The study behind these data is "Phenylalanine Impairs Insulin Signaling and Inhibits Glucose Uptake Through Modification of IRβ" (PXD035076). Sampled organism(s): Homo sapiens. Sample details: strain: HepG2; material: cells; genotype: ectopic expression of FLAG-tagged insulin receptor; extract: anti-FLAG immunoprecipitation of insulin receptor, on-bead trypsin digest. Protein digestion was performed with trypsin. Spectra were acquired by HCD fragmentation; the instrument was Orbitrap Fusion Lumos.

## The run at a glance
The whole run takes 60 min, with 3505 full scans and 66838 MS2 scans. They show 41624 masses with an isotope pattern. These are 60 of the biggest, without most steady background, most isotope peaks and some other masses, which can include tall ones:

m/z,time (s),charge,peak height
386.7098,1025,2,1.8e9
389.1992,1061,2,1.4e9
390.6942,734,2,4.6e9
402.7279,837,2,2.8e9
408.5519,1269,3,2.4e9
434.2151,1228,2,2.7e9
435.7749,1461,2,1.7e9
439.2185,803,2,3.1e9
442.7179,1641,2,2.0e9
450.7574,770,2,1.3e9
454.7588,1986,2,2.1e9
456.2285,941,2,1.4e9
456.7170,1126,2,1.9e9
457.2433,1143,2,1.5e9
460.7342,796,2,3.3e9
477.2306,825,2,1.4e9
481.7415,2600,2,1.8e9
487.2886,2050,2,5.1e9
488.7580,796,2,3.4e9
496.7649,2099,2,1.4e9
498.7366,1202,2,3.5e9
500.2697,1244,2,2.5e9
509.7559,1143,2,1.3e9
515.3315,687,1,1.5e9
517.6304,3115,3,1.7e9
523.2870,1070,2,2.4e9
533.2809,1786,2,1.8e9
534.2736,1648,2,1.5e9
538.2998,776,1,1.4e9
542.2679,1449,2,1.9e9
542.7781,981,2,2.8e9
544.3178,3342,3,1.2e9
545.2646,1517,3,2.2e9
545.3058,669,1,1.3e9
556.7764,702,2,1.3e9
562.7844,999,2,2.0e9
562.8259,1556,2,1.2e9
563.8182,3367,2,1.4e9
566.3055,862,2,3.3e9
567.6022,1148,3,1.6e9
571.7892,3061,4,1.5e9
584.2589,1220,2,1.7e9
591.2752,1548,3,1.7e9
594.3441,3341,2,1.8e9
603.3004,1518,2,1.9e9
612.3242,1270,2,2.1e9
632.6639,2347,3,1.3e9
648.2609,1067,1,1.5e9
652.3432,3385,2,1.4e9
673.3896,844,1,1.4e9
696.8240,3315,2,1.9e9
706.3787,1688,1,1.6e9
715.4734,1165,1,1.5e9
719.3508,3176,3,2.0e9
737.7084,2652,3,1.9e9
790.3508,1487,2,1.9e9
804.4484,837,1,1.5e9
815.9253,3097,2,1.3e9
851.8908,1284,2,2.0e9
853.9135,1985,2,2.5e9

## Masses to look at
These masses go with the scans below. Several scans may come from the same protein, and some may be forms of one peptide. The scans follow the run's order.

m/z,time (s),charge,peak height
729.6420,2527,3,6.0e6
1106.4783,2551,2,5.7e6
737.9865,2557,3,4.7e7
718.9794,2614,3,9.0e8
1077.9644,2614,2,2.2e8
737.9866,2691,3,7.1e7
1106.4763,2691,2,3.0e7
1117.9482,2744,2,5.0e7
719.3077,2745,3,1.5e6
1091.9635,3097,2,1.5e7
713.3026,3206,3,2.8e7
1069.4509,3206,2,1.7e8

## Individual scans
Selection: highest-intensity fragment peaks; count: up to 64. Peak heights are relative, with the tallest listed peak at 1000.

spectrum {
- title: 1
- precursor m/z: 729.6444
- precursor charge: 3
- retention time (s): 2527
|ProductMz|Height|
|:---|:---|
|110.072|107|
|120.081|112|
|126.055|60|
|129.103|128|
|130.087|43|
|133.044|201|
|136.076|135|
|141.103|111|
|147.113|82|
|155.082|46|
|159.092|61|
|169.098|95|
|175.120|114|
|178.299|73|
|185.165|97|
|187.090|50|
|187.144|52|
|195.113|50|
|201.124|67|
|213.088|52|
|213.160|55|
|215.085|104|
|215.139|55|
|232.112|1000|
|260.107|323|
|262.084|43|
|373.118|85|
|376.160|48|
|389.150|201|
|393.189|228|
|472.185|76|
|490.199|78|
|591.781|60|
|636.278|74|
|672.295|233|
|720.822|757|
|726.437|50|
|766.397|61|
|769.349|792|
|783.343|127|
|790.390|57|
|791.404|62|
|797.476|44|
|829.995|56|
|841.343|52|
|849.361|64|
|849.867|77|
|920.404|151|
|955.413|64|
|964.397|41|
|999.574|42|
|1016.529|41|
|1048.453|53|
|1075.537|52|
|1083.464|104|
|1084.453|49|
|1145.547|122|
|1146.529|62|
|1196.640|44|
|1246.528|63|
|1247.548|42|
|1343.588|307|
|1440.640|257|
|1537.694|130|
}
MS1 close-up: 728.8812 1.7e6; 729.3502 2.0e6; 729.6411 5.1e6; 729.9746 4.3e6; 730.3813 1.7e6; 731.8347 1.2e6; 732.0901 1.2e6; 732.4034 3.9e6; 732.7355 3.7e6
Assignment: C(cam)VETC(cam)PPPYYHFQDW(diox)R (confidence 90%)
From: Insulin receptor (INSR, P06213)
Ions assigned: 175.120 [y1]; 393.189 [y2]; 636.278 [y4]; 783.343 [y5]; 920.404 [y6]; 1083.464 [y7]; 1246.528 [y8]; 1343.588 [y9]; 672.295 [y9++]; 1440.640 [y10]; 720.822 [y10++]; 1537.694 [y11]; 769.349 [y11++]; 849.361 [y12++]; 260.107 [b2]; 389.150 [b3]; 490.199 [b4]; 376.160 [y2-NH3]; 955.413 [y14-H2O++]; 472.185 [b4-H2O]; 133.044 [a1]; 232.112 [a2]; 195.113 [internal-PP]; 262.084 [internal-TC(cam)]; 110.072 [imm. H]; 120.081 [imm. F]; 136.076 [imm. Y]; 159.092 [imm. W]; 849.867 [y12++ 13C]

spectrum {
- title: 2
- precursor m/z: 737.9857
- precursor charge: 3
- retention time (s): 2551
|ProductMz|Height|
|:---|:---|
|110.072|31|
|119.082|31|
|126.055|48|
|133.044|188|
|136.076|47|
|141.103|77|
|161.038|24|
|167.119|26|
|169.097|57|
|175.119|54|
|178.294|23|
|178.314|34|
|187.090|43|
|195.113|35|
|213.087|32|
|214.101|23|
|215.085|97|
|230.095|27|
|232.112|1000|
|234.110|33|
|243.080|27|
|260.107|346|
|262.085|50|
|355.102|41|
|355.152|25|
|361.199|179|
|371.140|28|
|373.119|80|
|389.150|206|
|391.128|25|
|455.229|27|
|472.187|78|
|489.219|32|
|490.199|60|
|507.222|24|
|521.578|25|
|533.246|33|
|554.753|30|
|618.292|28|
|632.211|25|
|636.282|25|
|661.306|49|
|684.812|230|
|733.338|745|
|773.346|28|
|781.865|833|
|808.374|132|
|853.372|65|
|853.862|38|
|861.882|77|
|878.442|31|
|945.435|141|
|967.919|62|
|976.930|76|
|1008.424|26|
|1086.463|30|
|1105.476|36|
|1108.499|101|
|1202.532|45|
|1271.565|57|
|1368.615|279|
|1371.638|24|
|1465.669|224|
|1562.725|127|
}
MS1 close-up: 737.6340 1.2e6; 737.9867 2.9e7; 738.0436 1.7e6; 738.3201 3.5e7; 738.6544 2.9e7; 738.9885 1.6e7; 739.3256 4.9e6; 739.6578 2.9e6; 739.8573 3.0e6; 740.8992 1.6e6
Relative to scan 1, the neutral mass is about 25.02 Da heavier. Recurring here: scan 1's b2, b3, b4 and y1. Moved by the same mass: scan 1's y4 to 661.306, y5 to 808.374, y6 to 945.435, y7 to 1108.499, y8 to 1271.565.
Assignment: C(cam)VETC(cam)PPPYYHFQD(cam)WR (confidence 90%)
From: Insulin receptor (INSR, P06213)
Ions assigned: 175.119 [y1]; 361.199 [y2]; 533.246 [y3]; 661.306 [y4]; 808.374 [y5]; 945.435 [y6]; 1108.499 [y7]; 554.753 [y7++]; 1271.565 [y8]; 636.282 [y8++]; 1368.615 [y9]; 684.812 [y9++]; 1465.669 [y10]; 733.338 [y10++]; 1562.725 [y11]; 781.865 [y11++]; 861.882 [y12++]; 976.930 [y14++]; 260.107 [b2]; 389.150 [b3]; 490.199 [b4]; 773.346 [y11-NH3++]; 853.372 [y12-NH3++]; 967.919 [y14-H2O++]; 371.140 [b3-H2O]; 472.187 [b4-H2O]; 133.044 [a1]; 232.112 [a2]; 167.119 [internal-PP-CO]; 195.113 [internal-PP]; 262.085 [internal-TC(cam)]; 373.119 [internal-ETC(cam)-H2O]; 391.128 [internal-ETC(cam)]; 455.229 [internal-PPPY]; 618.292 [internal-PPPYY]; 110.072 [imm. H]; 136.076 [imm. Y]

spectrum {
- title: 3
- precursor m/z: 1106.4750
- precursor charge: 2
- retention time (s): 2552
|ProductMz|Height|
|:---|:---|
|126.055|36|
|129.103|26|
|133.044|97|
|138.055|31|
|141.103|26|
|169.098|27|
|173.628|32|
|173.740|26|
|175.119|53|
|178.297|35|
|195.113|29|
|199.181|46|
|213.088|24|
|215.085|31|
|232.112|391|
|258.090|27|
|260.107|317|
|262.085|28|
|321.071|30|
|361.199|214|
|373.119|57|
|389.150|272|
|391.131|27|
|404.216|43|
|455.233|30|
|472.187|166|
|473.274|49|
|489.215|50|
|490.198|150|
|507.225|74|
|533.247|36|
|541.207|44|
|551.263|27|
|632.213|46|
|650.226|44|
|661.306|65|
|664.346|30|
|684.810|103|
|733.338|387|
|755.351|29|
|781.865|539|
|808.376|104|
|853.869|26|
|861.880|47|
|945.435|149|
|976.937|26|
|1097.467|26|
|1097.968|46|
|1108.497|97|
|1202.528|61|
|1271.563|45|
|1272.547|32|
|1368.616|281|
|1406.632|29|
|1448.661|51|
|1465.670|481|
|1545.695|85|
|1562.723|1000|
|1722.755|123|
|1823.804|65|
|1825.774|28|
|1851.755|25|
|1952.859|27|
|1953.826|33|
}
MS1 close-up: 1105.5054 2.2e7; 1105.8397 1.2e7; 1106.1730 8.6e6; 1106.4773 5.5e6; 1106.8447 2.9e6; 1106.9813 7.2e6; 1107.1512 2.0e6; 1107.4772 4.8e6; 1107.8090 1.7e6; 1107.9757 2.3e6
The same neutral mass as scan 2, at another charge and at about the same time. Shared peaks include that scan's y8, y9, y9++, y10, y10++, y11, y11++ and y12++.
Assignment: C(cam)VETC(cam)PPPYYHFQD(cam)WR (confidence 90%)
From: Insulin receptor (INSR, P06213)
Ions assigned: 175.119 [y1]; 361.199 [y2]; 533.247 [y3]; 661.306 [y4]; 808.376 [y5]; 945.435 [y6]; 1108.497 [y7]; 1271.563 [y8]; 1368.616 [y9]; 684.810 [y9++]; 1465.670 [y10]; 733.338 [y10++]; 1562.723 [y11]; 781.865 [y11++]; 1722.755 [y12]; 861.880 [y12++]; 1823.804 [y13]; 1952.859 [y14]; 260.107 [b2]; 389.150 [b3]; 490.198 [b4]; 650.226 [b5]; 1851.755 [b14]; 1545.695 [y11-NH3]; 472.187 [b4-H2O]; 632.213 [b5-H2O]; 133.044 [a1]; 232.112 [a2]; 1097.467 [parent-H2O++]; 1097.968 [parent-NH3++]; 195.113 [internal-PP]; 258.090 [internal-C(cam)P]; 262.085 [internal-TC(cam)]; 373.119 [internal-ETC(cam)-H2O]; 391.131 [internal-ETC(cam)]; 455.233 [internal-PPPY]; 755.351 [internal-PPPYYH]

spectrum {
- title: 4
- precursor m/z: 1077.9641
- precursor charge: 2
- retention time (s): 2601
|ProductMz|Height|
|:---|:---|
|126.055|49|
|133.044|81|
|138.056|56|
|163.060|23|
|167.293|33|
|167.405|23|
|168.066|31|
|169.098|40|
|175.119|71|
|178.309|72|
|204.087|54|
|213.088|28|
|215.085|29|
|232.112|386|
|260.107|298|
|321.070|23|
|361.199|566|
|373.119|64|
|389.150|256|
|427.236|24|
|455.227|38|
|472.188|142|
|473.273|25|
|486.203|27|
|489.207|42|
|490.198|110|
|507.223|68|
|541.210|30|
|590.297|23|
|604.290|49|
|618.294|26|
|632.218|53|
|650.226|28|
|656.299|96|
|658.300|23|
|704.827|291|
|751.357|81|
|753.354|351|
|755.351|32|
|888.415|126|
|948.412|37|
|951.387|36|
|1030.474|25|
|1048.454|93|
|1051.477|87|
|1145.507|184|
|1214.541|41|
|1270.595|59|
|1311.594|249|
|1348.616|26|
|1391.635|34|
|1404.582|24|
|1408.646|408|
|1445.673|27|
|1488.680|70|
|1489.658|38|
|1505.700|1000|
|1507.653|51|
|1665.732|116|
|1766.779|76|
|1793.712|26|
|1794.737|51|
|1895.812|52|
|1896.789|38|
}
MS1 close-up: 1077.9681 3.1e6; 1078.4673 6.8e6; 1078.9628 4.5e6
Relative to scan 2, the neutral mass is about 57.02 Da lighter. Recurring here: that scan's b2, b3, b4, y1 and y2. Moved by the same mass: scan 2's y4 to 604.290, y5 to 751.357, y6 to 888.415, y7 to 1051.477, y8 to 1214.541.
Assignment: C(cam)VETC(cam)PPPYYHFQDWR (confidence 99%)
From: Insulin receptor (INSR, P06213)
Ions assigned: 175.119 [y1]; 361.199 [y2]; 604.290 [y4]; 751.357 [y5]; 888.415 [y6]; 1051.477 [y7]; 1214.541 [y8]; 1311.594 [y9]; 656.299 [y9++]; 1408.646 [y10]; 704.827 [y10++]; 1505.700 [y11]; 753.354 [y11++]; 1665.732 [y12]; 1766.779 [y13]; 1895.812 [y14]; 948.412 [y14++]; 260.107 [b2]; 389.150 [b3]; 490.198 [b4]; 650.226 [b5]; 1404.582 [b11]; 1794.737 [b14]; 1488.680 [y11-NH3]; 472.188 [b4-H2O]; 632.218 [b5-H2O]; 133.044 [a1]; 232.112 [a2]; 455.227 [internal-PPPY]; 618.294 [internal-PPPYY]; 658.300 [internal-PPYYH]; 755.351 [internal-PPPYYH]

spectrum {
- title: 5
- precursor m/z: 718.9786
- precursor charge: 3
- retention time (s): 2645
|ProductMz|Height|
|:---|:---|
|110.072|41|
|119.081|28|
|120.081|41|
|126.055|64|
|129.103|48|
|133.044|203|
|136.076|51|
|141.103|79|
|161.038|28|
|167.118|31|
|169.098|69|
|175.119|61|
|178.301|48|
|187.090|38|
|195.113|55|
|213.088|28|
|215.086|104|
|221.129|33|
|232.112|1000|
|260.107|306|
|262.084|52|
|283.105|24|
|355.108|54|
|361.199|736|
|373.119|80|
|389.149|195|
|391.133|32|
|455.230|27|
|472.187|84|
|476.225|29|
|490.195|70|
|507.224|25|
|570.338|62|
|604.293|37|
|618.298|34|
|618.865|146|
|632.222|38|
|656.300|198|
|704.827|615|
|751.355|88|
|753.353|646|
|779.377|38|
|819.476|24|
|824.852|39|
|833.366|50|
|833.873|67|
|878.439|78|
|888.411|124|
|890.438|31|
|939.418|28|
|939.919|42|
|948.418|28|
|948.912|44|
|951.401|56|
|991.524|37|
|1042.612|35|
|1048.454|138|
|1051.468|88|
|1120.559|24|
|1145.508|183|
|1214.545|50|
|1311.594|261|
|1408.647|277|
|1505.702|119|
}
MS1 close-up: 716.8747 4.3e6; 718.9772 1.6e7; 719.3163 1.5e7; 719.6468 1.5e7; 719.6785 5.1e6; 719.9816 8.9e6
The same neutral mass as scan 4, in a different charge state. Recurring here: that scan's y8, y9, y9++, y10, y10++, y11, y11++ and y14++.
Assignment: C(cam)VETC(cam)PPPYYHFQDWR (confidence 99%)
From: Insulin receptor (INSR, P06213)
Ions assigned: 175.119 [y1]; 361.199 [y2]; 476.225 [y3]; 751.355 [y5]; 888.411 [y6]; 1051.468 [y7]; 1214.545 [y8]; 1311.594 [y9]; 656.300 [y9++]; 1408.647 [y10]; 704.827 [y10++]; 1505.702 [y11]; 753.353 [y11++]; 833.366 [y12++]; 948.418 [y14++]; 260.107 [b2]; 389.149 [b3]; 490.195 [b4]; 824.852 [y12-NH3++]; 939.418 [y14-H2O++]; 472.187 [b4-H2O]; 632.222 [b5-H2O]; 133.044 [a1]; 232.112 [a2]; 167.118 [internal-PP-CO]; 195.113 [internal-PP]; 455.230 [internal-PPPY]; 618.298 [internal-PPPYY]; 110.072 [imm. H]; 120.081 [imm. F]; 136.076 [imm. Y]; 833.873 [y12++ 13C]; 939.919 [y14-H2O++ 13C]; 948.912 [y14++ 13C]

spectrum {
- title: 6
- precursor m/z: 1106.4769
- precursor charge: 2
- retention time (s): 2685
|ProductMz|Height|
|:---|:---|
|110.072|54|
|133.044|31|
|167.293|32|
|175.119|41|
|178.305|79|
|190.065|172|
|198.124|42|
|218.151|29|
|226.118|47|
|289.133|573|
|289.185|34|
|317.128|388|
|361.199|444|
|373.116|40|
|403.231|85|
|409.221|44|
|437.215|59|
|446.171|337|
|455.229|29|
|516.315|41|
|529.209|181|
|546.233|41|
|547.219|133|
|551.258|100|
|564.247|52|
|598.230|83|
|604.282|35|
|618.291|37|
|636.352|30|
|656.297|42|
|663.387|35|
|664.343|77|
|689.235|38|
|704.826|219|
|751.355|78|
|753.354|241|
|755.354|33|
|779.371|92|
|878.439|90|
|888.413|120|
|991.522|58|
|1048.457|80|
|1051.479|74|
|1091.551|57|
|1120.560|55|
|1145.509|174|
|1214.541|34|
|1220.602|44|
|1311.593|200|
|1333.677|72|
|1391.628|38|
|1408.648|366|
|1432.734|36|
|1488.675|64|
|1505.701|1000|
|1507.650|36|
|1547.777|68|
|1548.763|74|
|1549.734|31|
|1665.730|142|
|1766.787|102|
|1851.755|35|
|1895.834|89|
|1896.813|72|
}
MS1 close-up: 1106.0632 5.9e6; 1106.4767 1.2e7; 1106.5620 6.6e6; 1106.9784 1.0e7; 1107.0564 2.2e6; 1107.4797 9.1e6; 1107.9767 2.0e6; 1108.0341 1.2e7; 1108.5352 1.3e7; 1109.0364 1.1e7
Same precursor as scan 3, but 2 min later. A modification may sit on another residue here, which would move the fragments between the two sites. Shared peaks include scan 3's b14, y1 and y2.
Assignment: (cam)-C(cam)VETC(cam)PPPYYHFQDWR (confidence 75%); or none of these (confidence 25%)
From: Insulin receptor (INSR, P06213), if the peptide is right
Ions assigned: 175.119 [y1]; 361.199 [y2]; 604.282 [y4]; 751.355 [y5]; 888.413 [y6]; 1051.479 [y7]; 1214.541 [y8]; 1311.593 [y9]; 656.297 [y9++]; 1408.648 [y10]; 704.826 [y10++]; 1505.701 [y11]; 753.354 [y11++]; 1665.730 [y12]; 1766.787 [y13]; 1895.834 [y14]; 317.128 [b2]; 446.171 [b3]; 547.219 [b4]; 1851.755 [b14]; 1391.628 [y10-NH3]; 1488.675 [y11-NH3]; 529.209 [b4-H2O]; 689.235 [b5-H2O]; 190.065 [a1]; 289.133 [a2]; 455.229 [internal-PPPY]; 618.291 [internal-PPPYY]; 755.354 [internal-PPPYYH]; 110.072 [imm. H]; 133.044 [imm. C(cam)]

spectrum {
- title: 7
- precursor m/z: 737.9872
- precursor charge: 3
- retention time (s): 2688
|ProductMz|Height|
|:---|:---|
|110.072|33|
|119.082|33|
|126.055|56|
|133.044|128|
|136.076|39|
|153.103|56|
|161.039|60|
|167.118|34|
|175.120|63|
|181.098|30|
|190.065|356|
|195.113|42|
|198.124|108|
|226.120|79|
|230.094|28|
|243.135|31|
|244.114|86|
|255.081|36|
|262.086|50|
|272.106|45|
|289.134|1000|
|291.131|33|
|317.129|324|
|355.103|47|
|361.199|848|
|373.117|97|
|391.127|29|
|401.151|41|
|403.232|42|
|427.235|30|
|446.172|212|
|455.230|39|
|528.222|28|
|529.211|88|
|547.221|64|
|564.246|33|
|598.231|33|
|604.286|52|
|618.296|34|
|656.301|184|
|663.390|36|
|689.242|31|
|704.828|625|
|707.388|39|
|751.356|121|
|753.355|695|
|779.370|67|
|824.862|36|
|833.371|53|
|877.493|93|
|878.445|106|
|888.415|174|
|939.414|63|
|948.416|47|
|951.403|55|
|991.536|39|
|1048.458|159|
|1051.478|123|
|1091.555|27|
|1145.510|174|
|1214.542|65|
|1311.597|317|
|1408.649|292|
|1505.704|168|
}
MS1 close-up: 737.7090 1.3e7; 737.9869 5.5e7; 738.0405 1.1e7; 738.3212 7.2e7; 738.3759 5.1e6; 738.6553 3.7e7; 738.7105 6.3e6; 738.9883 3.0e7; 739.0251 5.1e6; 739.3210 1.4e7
Relative to scan 5, this peptide measures about 57.03 Da heavier. The peaks in common include scan 5's y9, y9++, y10, y10++, y11, y11++, y12++ and y14++. Shifted by that mass: that scan's b2 to 317.129, b3 to 446.172, b4 to 547.221.
Assignment: (cam)-C(cam)VETC(cam)PPPYYHFQDWR (confidence 70%); or none of these (confidence 30%)
From: Insulin receptor (INSR, P06213), if the peptide is right
Ions assigned: 175.120 [y1]; 361.199 [y2]; 604.286 [y4]; 751.356 [y5]; 888.415 [y6]; 1051.478 [y7]; 1214.542 [y8]; 1311.597 [y9]; 656.301 [y9++]; 1408.649 [y10]; 704.828 [y10++]; 1505.704 [y11]; 753.355 [y11++]; 833.371 [y12++]; 948.416 [y14++]; 317.129 [b2]; 446.172 [b3]; 547.221 [b4]; 824.862 [y12-NH3++]; 939.414 [y14-H2O++]; 529.211 [b4-H2O]; 689.242 [b5-H2O]; 190.065 [a1]; 289.134 [a2]; 167.118 [internal-PP-CO]; 195.113 [internal-PP]; 262.086 [internal-TC(cam)]; 373.117 [internal-ETC(cam)-H2O]; 391.127 [internal-ETC(cam)]; 455.230 [internal-PPPY]; 528.222 [internal-HFQD]; 618.296 [internal-PPPYY]; 110.072 [imm. H]; 133.044 [imm. C(cam)]; 136.076 [imm. Y]

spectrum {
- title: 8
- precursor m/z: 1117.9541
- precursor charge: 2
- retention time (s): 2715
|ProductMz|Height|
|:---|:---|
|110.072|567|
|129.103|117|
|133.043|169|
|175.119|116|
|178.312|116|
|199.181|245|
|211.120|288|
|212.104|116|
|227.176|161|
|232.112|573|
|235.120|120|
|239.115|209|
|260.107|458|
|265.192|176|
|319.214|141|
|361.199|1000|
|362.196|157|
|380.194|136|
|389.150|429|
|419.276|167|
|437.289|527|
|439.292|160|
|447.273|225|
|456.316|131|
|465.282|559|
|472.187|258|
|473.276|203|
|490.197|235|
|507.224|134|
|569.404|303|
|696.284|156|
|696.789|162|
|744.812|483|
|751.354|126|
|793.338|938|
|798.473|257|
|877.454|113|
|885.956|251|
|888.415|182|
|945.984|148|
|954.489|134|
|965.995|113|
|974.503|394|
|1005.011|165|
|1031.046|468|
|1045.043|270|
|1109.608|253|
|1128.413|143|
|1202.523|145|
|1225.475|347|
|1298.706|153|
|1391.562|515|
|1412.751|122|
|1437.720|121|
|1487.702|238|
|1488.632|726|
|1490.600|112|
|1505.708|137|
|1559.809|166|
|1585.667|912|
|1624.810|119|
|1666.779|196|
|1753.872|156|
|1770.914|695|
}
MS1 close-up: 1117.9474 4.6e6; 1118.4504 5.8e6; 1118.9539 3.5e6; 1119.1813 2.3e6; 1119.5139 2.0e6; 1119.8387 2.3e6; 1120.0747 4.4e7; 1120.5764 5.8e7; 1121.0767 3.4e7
Against scan 3, this peptide measures about 22.96 Da heavier. Recurring here: scan 3's b2, b3, b4, y1 and y2. Shifted by that mass, divided by the ion's charge: that scan's y9 to 1391.562, y9++ to 696.284, y10++ to 744.812, y11 to 1585.667, y11++ to 793.338.
Assignment: C(cam)VETC(cam)PPPYY(ph)HFQDWR (confidence 55%); or C(cam)VETC(cam)PPPY(ph)YHFQDWR (confidence 45%)
From: Insulin receptor (INSR, P06213)
Ions assigned, taking the likeliest candidate: 175.119 [y1]; 361.199 [y2]; 751.354 [y5]; 888.415 [y6]; 1391.562 [y9]; 696.284 [y9++]; 744.812 [y10++]; 1585.667 [y11]; 793.338 [y11++]; 260.107 [b2]; 389.150 [b3]; 490.197 [b4]; 472.187 [b4-H2O]; 133.043 [a1]; 232.112 [a2]; 110.072 [imm. H]; 696.789 [y9++ 13C]

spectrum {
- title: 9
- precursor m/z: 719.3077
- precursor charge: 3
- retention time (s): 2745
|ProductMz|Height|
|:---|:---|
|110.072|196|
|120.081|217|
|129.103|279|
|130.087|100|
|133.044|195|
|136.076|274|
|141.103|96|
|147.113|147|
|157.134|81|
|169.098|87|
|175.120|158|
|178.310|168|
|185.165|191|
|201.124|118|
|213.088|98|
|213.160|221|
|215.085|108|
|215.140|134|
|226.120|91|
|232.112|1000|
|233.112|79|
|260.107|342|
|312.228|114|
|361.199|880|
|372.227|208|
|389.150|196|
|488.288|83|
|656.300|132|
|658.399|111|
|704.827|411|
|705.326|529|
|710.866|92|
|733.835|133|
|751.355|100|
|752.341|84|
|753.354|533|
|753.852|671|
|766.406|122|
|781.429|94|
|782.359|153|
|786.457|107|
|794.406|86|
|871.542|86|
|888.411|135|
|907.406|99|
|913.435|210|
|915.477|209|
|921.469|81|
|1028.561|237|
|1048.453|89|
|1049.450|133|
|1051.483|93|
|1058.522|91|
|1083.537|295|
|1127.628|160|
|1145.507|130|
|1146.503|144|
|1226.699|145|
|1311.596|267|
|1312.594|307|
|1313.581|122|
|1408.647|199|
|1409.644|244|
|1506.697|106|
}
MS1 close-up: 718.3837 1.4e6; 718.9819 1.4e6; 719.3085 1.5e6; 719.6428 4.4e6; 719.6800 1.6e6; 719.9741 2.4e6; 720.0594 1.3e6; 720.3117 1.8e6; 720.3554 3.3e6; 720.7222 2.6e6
Assignment: C(cam)VETC(cam)PPPYYHFQDWR as its M+1 isotope (confidence 30%); or none of these (confidence 70%)
From: Insulin receptor (INSR, P06213), if the peptide is right
Ions assigned: 175.120 [y1]; 361.199 [y2]; 751.355 [y5]; 888.411 [y6]; 1051.483 [y7]; 1311.596 [y9]; 656.300 [y9++]; 1408.647 [y10]; 704.827 [y10++]; 753.354 [y11++]; 260.107 [b2]; 389.150 [b3]; 133.044 [a1]; 232.112 [a2]; 110.072 [imm. H]; 120.081 [imm. F]; 136.076 [imm. Y]; 705.326 [y10++ 13C]; 753.852 [y11++ 13C]; 1312.594 [y9 13C]; 1409.644 [y10 13C]

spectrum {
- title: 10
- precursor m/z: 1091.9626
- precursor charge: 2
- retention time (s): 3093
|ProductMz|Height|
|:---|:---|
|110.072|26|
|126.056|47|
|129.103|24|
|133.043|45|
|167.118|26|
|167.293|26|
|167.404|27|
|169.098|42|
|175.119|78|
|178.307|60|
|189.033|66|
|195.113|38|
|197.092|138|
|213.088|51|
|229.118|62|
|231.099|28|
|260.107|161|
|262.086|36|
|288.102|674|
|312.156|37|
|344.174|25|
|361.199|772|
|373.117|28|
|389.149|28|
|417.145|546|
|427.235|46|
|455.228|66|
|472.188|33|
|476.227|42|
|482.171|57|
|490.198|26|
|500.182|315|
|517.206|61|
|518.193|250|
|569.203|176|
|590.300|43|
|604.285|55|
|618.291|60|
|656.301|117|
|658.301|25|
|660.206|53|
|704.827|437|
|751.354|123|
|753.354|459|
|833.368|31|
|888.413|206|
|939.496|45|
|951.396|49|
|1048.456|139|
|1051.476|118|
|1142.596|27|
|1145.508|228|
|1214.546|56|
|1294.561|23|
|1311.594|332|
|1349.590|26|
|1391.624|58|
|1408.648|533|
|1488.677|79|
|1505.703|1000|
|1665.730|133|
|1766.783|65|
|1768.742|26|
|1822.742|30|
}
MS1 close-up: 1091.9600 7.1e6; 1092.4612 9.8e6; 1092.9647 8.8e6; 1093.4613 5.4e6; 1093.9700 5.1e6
Relative to scan 5, this peptide measures about 28.00 Da heavier. Shared peaks include scan 5's y8, y9, y9++, y10, y10++, y11, y11++ and y12++. Moved by the same mass: scan 5's b2 to 288.102, b3 to 417.145, b4 to 518.193.
Assignment: (fo)-C(cam)VETC(cam)PPPYYHFQDWR (confidence 90%)
From: Insulin receptor (INSR, P06213)
Ions assigned: 175.119 [y1]; 361.199 [y2]; 476.227 [y3]; 604.285 [y4]; 751.354 [y5]; 888.413 [y6]; 1051.476 [y7]; 1214.546 [y8]; 1311.594 [y9]; 656.301 [y9++]; 1408.648 [y10]; 704.827 [y10++]; 1505.703 [y11]; 753.354 [y11++]; 1665.730 [y12]; 833.368 [y12++]; 1766.783 [y13]; 189.033 [b1]; 288.102 [b2]; 417.145 [b3]; 518.193 [b4]; 344.174 [y2-NH3]; 1294.561 [y9-NH3]; 1391.624 [y10-NH3]; 1488.677 [y11-NH3]; 500.182 [b4-H2O]; 260.107 [a2]; 389.149 [a3]; 490.198 [a4]; 167.118 [internal-PP-CO]; 195.113 [internal-PP]; 213.088 [internal-ET-H2O]; 229.118 [internal-VE]; 231.099 [internal-ET]; 262.086 [internal-TC(cam)]; 455.228 [internal-PPPY]; 618.291 [internal-PPPYY]; 658.301 [internal-PPYYH]; 110.072 [imm. H]; 133.043 [imm. C(cam)]

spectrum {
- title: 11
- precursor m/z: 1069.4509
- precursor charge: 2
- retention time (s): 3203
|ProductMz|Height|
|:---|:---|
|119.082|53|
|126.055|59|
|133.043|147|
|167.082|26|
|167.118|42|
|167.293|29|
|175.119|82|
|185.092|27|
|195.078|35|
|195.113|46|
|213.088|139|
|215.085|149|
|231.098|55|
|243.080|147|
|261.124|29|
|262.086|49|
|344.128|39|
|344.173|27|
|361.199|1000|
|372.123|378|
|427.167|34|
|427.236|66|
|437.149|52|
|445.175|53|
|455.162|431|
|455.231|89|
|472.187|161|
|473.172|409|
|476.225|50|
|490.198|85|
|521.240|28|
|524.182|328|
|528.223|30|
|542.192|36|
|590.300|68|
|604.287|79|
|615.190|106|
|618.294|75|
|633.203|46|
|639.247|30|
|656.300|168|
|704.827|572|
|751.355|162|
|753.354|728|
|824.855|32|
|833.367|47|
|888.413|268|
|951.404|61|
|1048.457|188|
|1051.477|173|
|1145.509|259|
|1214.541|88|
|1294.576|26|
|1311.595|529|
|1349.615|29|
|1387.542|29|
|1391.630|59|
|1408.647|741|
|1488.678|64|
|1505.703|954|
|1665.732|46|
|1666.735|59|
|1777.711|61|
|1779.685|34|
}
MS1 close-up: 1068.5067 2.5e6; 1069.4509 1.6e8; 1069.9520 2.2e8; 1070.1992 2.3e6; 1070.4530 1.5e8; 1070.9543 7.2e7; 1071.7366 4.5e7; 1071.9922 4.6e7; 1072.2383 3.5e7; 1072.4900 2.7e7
Compared with scan 4, this peptide measures about 17.03 Da lighter. Recurring here: scan 4's y8, y9, y9++, y10, y10++, y11, y11++ and y12. Shifted by that mass: scan 4's b2 to 243.080, b3 to 372.123, b4 to 473.172, b5 to 633.203, b11 to 1387.542.
Assignment: C(pyrocam)VETC(cam)PPPYYHFQDWR (confidence 75%); or none of these (confidence 25%)
From: Insulin receptor (INSR, P06213), if the peptide is right
Ions assigned: 175.119 [y1]; 361.199 [y2]; 476.225 [y3]; 604.287 [y4]; 751.355 [y5]; 888.413 [y6]; 1051.477 [y7]; 1214.541 [y8]; 1311.595 [y9]; 656.300 [y9++]; 1408.647 [y10]; 704.827 [y10++]; 1505.703 [y11]; 753.354 [y11++]; 1665.732 [y12]; 833.367 [y12++]; 243.080 [b2]; 372.123 [b3]; 473.172 [b4]; 633.203 [b5]; 1387.542 [b11]; 1777.711 [b14]; 344.173 [y2-NH3]; 1294.576 [y9-NH3]; 1391.630 [y10-NH3]; 1488.678 [y11-NH3]; 824.855 [y12-NH3++]; 455.162 [b4-H2O]; 615.190 [b5-H2O]; 215.085 [a2]; 344.128 [a3]; 445.175 [a4]; 167.118 [internal-PP-CO]; 195.113 [internal-PP]; 213.088 [internal-ET-H2O]; 231.098 [internal-ET]; 261.124 [internal-PY]; 262.086 [internal-TC(cam)]; 455.231 [internal-PPPY]; 490.198 [internal-VETC(cam)]; 521.240 [internal-PPYY]; 528.223 [internal-HFQD]; 618.294 [internal-PPPYY]; 133.043 [imm. C(cam)]; 1666.735 [y12 13C]

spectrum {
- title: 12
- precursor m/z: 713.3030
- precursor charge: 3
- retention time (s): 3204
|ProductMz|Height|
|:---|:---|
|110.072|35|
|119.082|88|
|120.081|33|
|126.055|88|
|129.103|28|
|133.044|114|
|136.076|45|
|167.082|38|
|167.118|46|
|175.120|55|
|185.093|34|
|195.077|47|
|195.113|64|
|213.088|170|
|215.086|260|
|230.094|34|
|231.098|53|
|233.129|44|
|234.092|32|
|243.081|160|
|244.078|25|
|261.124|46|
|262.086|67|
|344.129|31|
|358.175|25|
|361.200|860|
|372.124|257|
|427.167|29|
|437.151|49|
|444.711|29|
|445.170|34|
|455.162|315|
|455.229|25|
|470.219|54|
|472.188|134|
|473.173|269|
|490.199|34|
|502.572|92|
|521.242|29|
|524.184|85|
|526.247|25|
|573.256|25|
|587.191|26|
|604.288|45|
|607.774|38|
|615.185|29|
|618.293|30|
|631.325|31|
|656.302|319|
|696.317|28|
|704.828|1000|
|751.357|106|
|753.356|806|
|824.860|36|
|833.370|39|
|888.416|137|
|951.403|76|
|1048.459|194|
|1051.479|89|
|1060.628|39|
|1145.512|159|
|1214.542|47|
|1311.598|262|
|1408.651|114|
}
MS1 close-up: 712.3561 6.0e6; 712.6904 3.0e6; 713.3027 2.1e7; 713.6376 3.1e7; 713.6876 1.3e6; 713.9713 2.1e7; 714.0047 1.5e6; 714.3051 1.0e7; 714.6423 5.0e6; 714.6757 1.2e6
Compared with scan 4, the neutral mass is about 17.03 Da lighter. Recurring here: that scan's y6, y7, y8, y9, y9++, y10, y10++ and y11++. Moved by the same mass: that scan's b2 to 243.081, b3 to 372.124, b4 to 473.173.
Assignment: C(pyrocam)VETC(cam)PPPYYHFQDWR (confidence 75%); or none of these (confidence 25%)
From: Insulin receptor (INSR, P06213), if the peptide is right
Ions assigned: 175.120 [y1]; 361.200 [y2]; 604.288 [y4]; 751.357 [y5]; 888.416 [y6]; 444.711 [y6++]; 1051.479 [y7]; 526.247 [y7++]; 1214.542 [y8]; 607.774 [y8++]; 1311.598 [y9]; 656.302 [y9++]; 1408.651 [y10]; 704.828 [y10++]; 753.356 [y11++]; 833.370 [y12++]; 243.081 [b2]; 372.124 [b3]; 473.173 [b4]; 696.317 [y10-NH3++]; 824.860 [y12-NH3++]; 455.162 [b4-H2O]; 215.086 [a2]; 344.129 [a3]; 167.118 [internal-PP-CO]; 195.113 [internal-PP]; 213.088 [internal-ET-H2O]; 231.098 [internal-ET]; 233.129 [internal-PY-CO]; 234.092 [internal-TC(cam)-CO]; 244.078 [internal-TC(cam)-H2O]; 261.124 [internal-PY]; 262.086 [internal-TC(cam)]; 358.175 [internal-PPY]; 455.229 [internal-PPPY]; 490.199 [internal-VETC(cam)]; 521.242 [internal-PPYY]; 618.293 [internal-PPPYY]; 110.072 [imm. H]; 120.081 [imm. F]; 133.044 [imm. C(cam)]; 136.076 [imm. Y]

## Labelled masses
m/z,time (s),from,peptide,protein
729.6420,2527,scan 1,C(cam)VETC(cam)PPPYYHFQDW(diox)R,INSR
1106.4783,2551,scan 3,C(cam)VETC(cam)PPPYYHFQD(cam)WR,INSR
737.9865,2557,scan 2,C(cam)VETC(cam)PPPYYHFQD(cam)WR,INSR
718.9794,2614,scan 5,C(cam)VETC(cam)PPPYYHFQDWR,INSR
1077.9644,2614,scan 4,C(cam)VETC(cam)PPPYYHFQDWR,INSR
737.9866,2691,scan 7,(cam)-C(cam)VETC(cam)PPPYYHFQDWR (uncertain),"INSR, if the peptide is right"
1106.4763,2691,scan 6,(cam)-C(cam)VETC(cam)PPPYYHFQDWR (uncertain),"INSR, if the peptide is right"
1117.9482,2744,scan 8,C(cam)VETC(cam)PPPYY(ph)HFQDWR (site uncertain),INSR
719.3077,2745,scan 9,C(cam)VETC(cam)PPPYYHFQDWR as its M+1 isotope (only a guess),"INSR, if the peptide is right"
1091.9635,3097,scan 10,(fo)-C(cam)VETC(cam)PPPYYHFQDWR,INSR
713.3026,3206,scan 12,C(pyrocam)VETC(cam)PPPYYHFQDWR (uncertain),"INSR, if the peptide is right"
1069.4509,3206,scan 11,C(pyrocam)VETC(cam)PPPYYHFQDWR (uncertain),"INSR, if the peptide is right"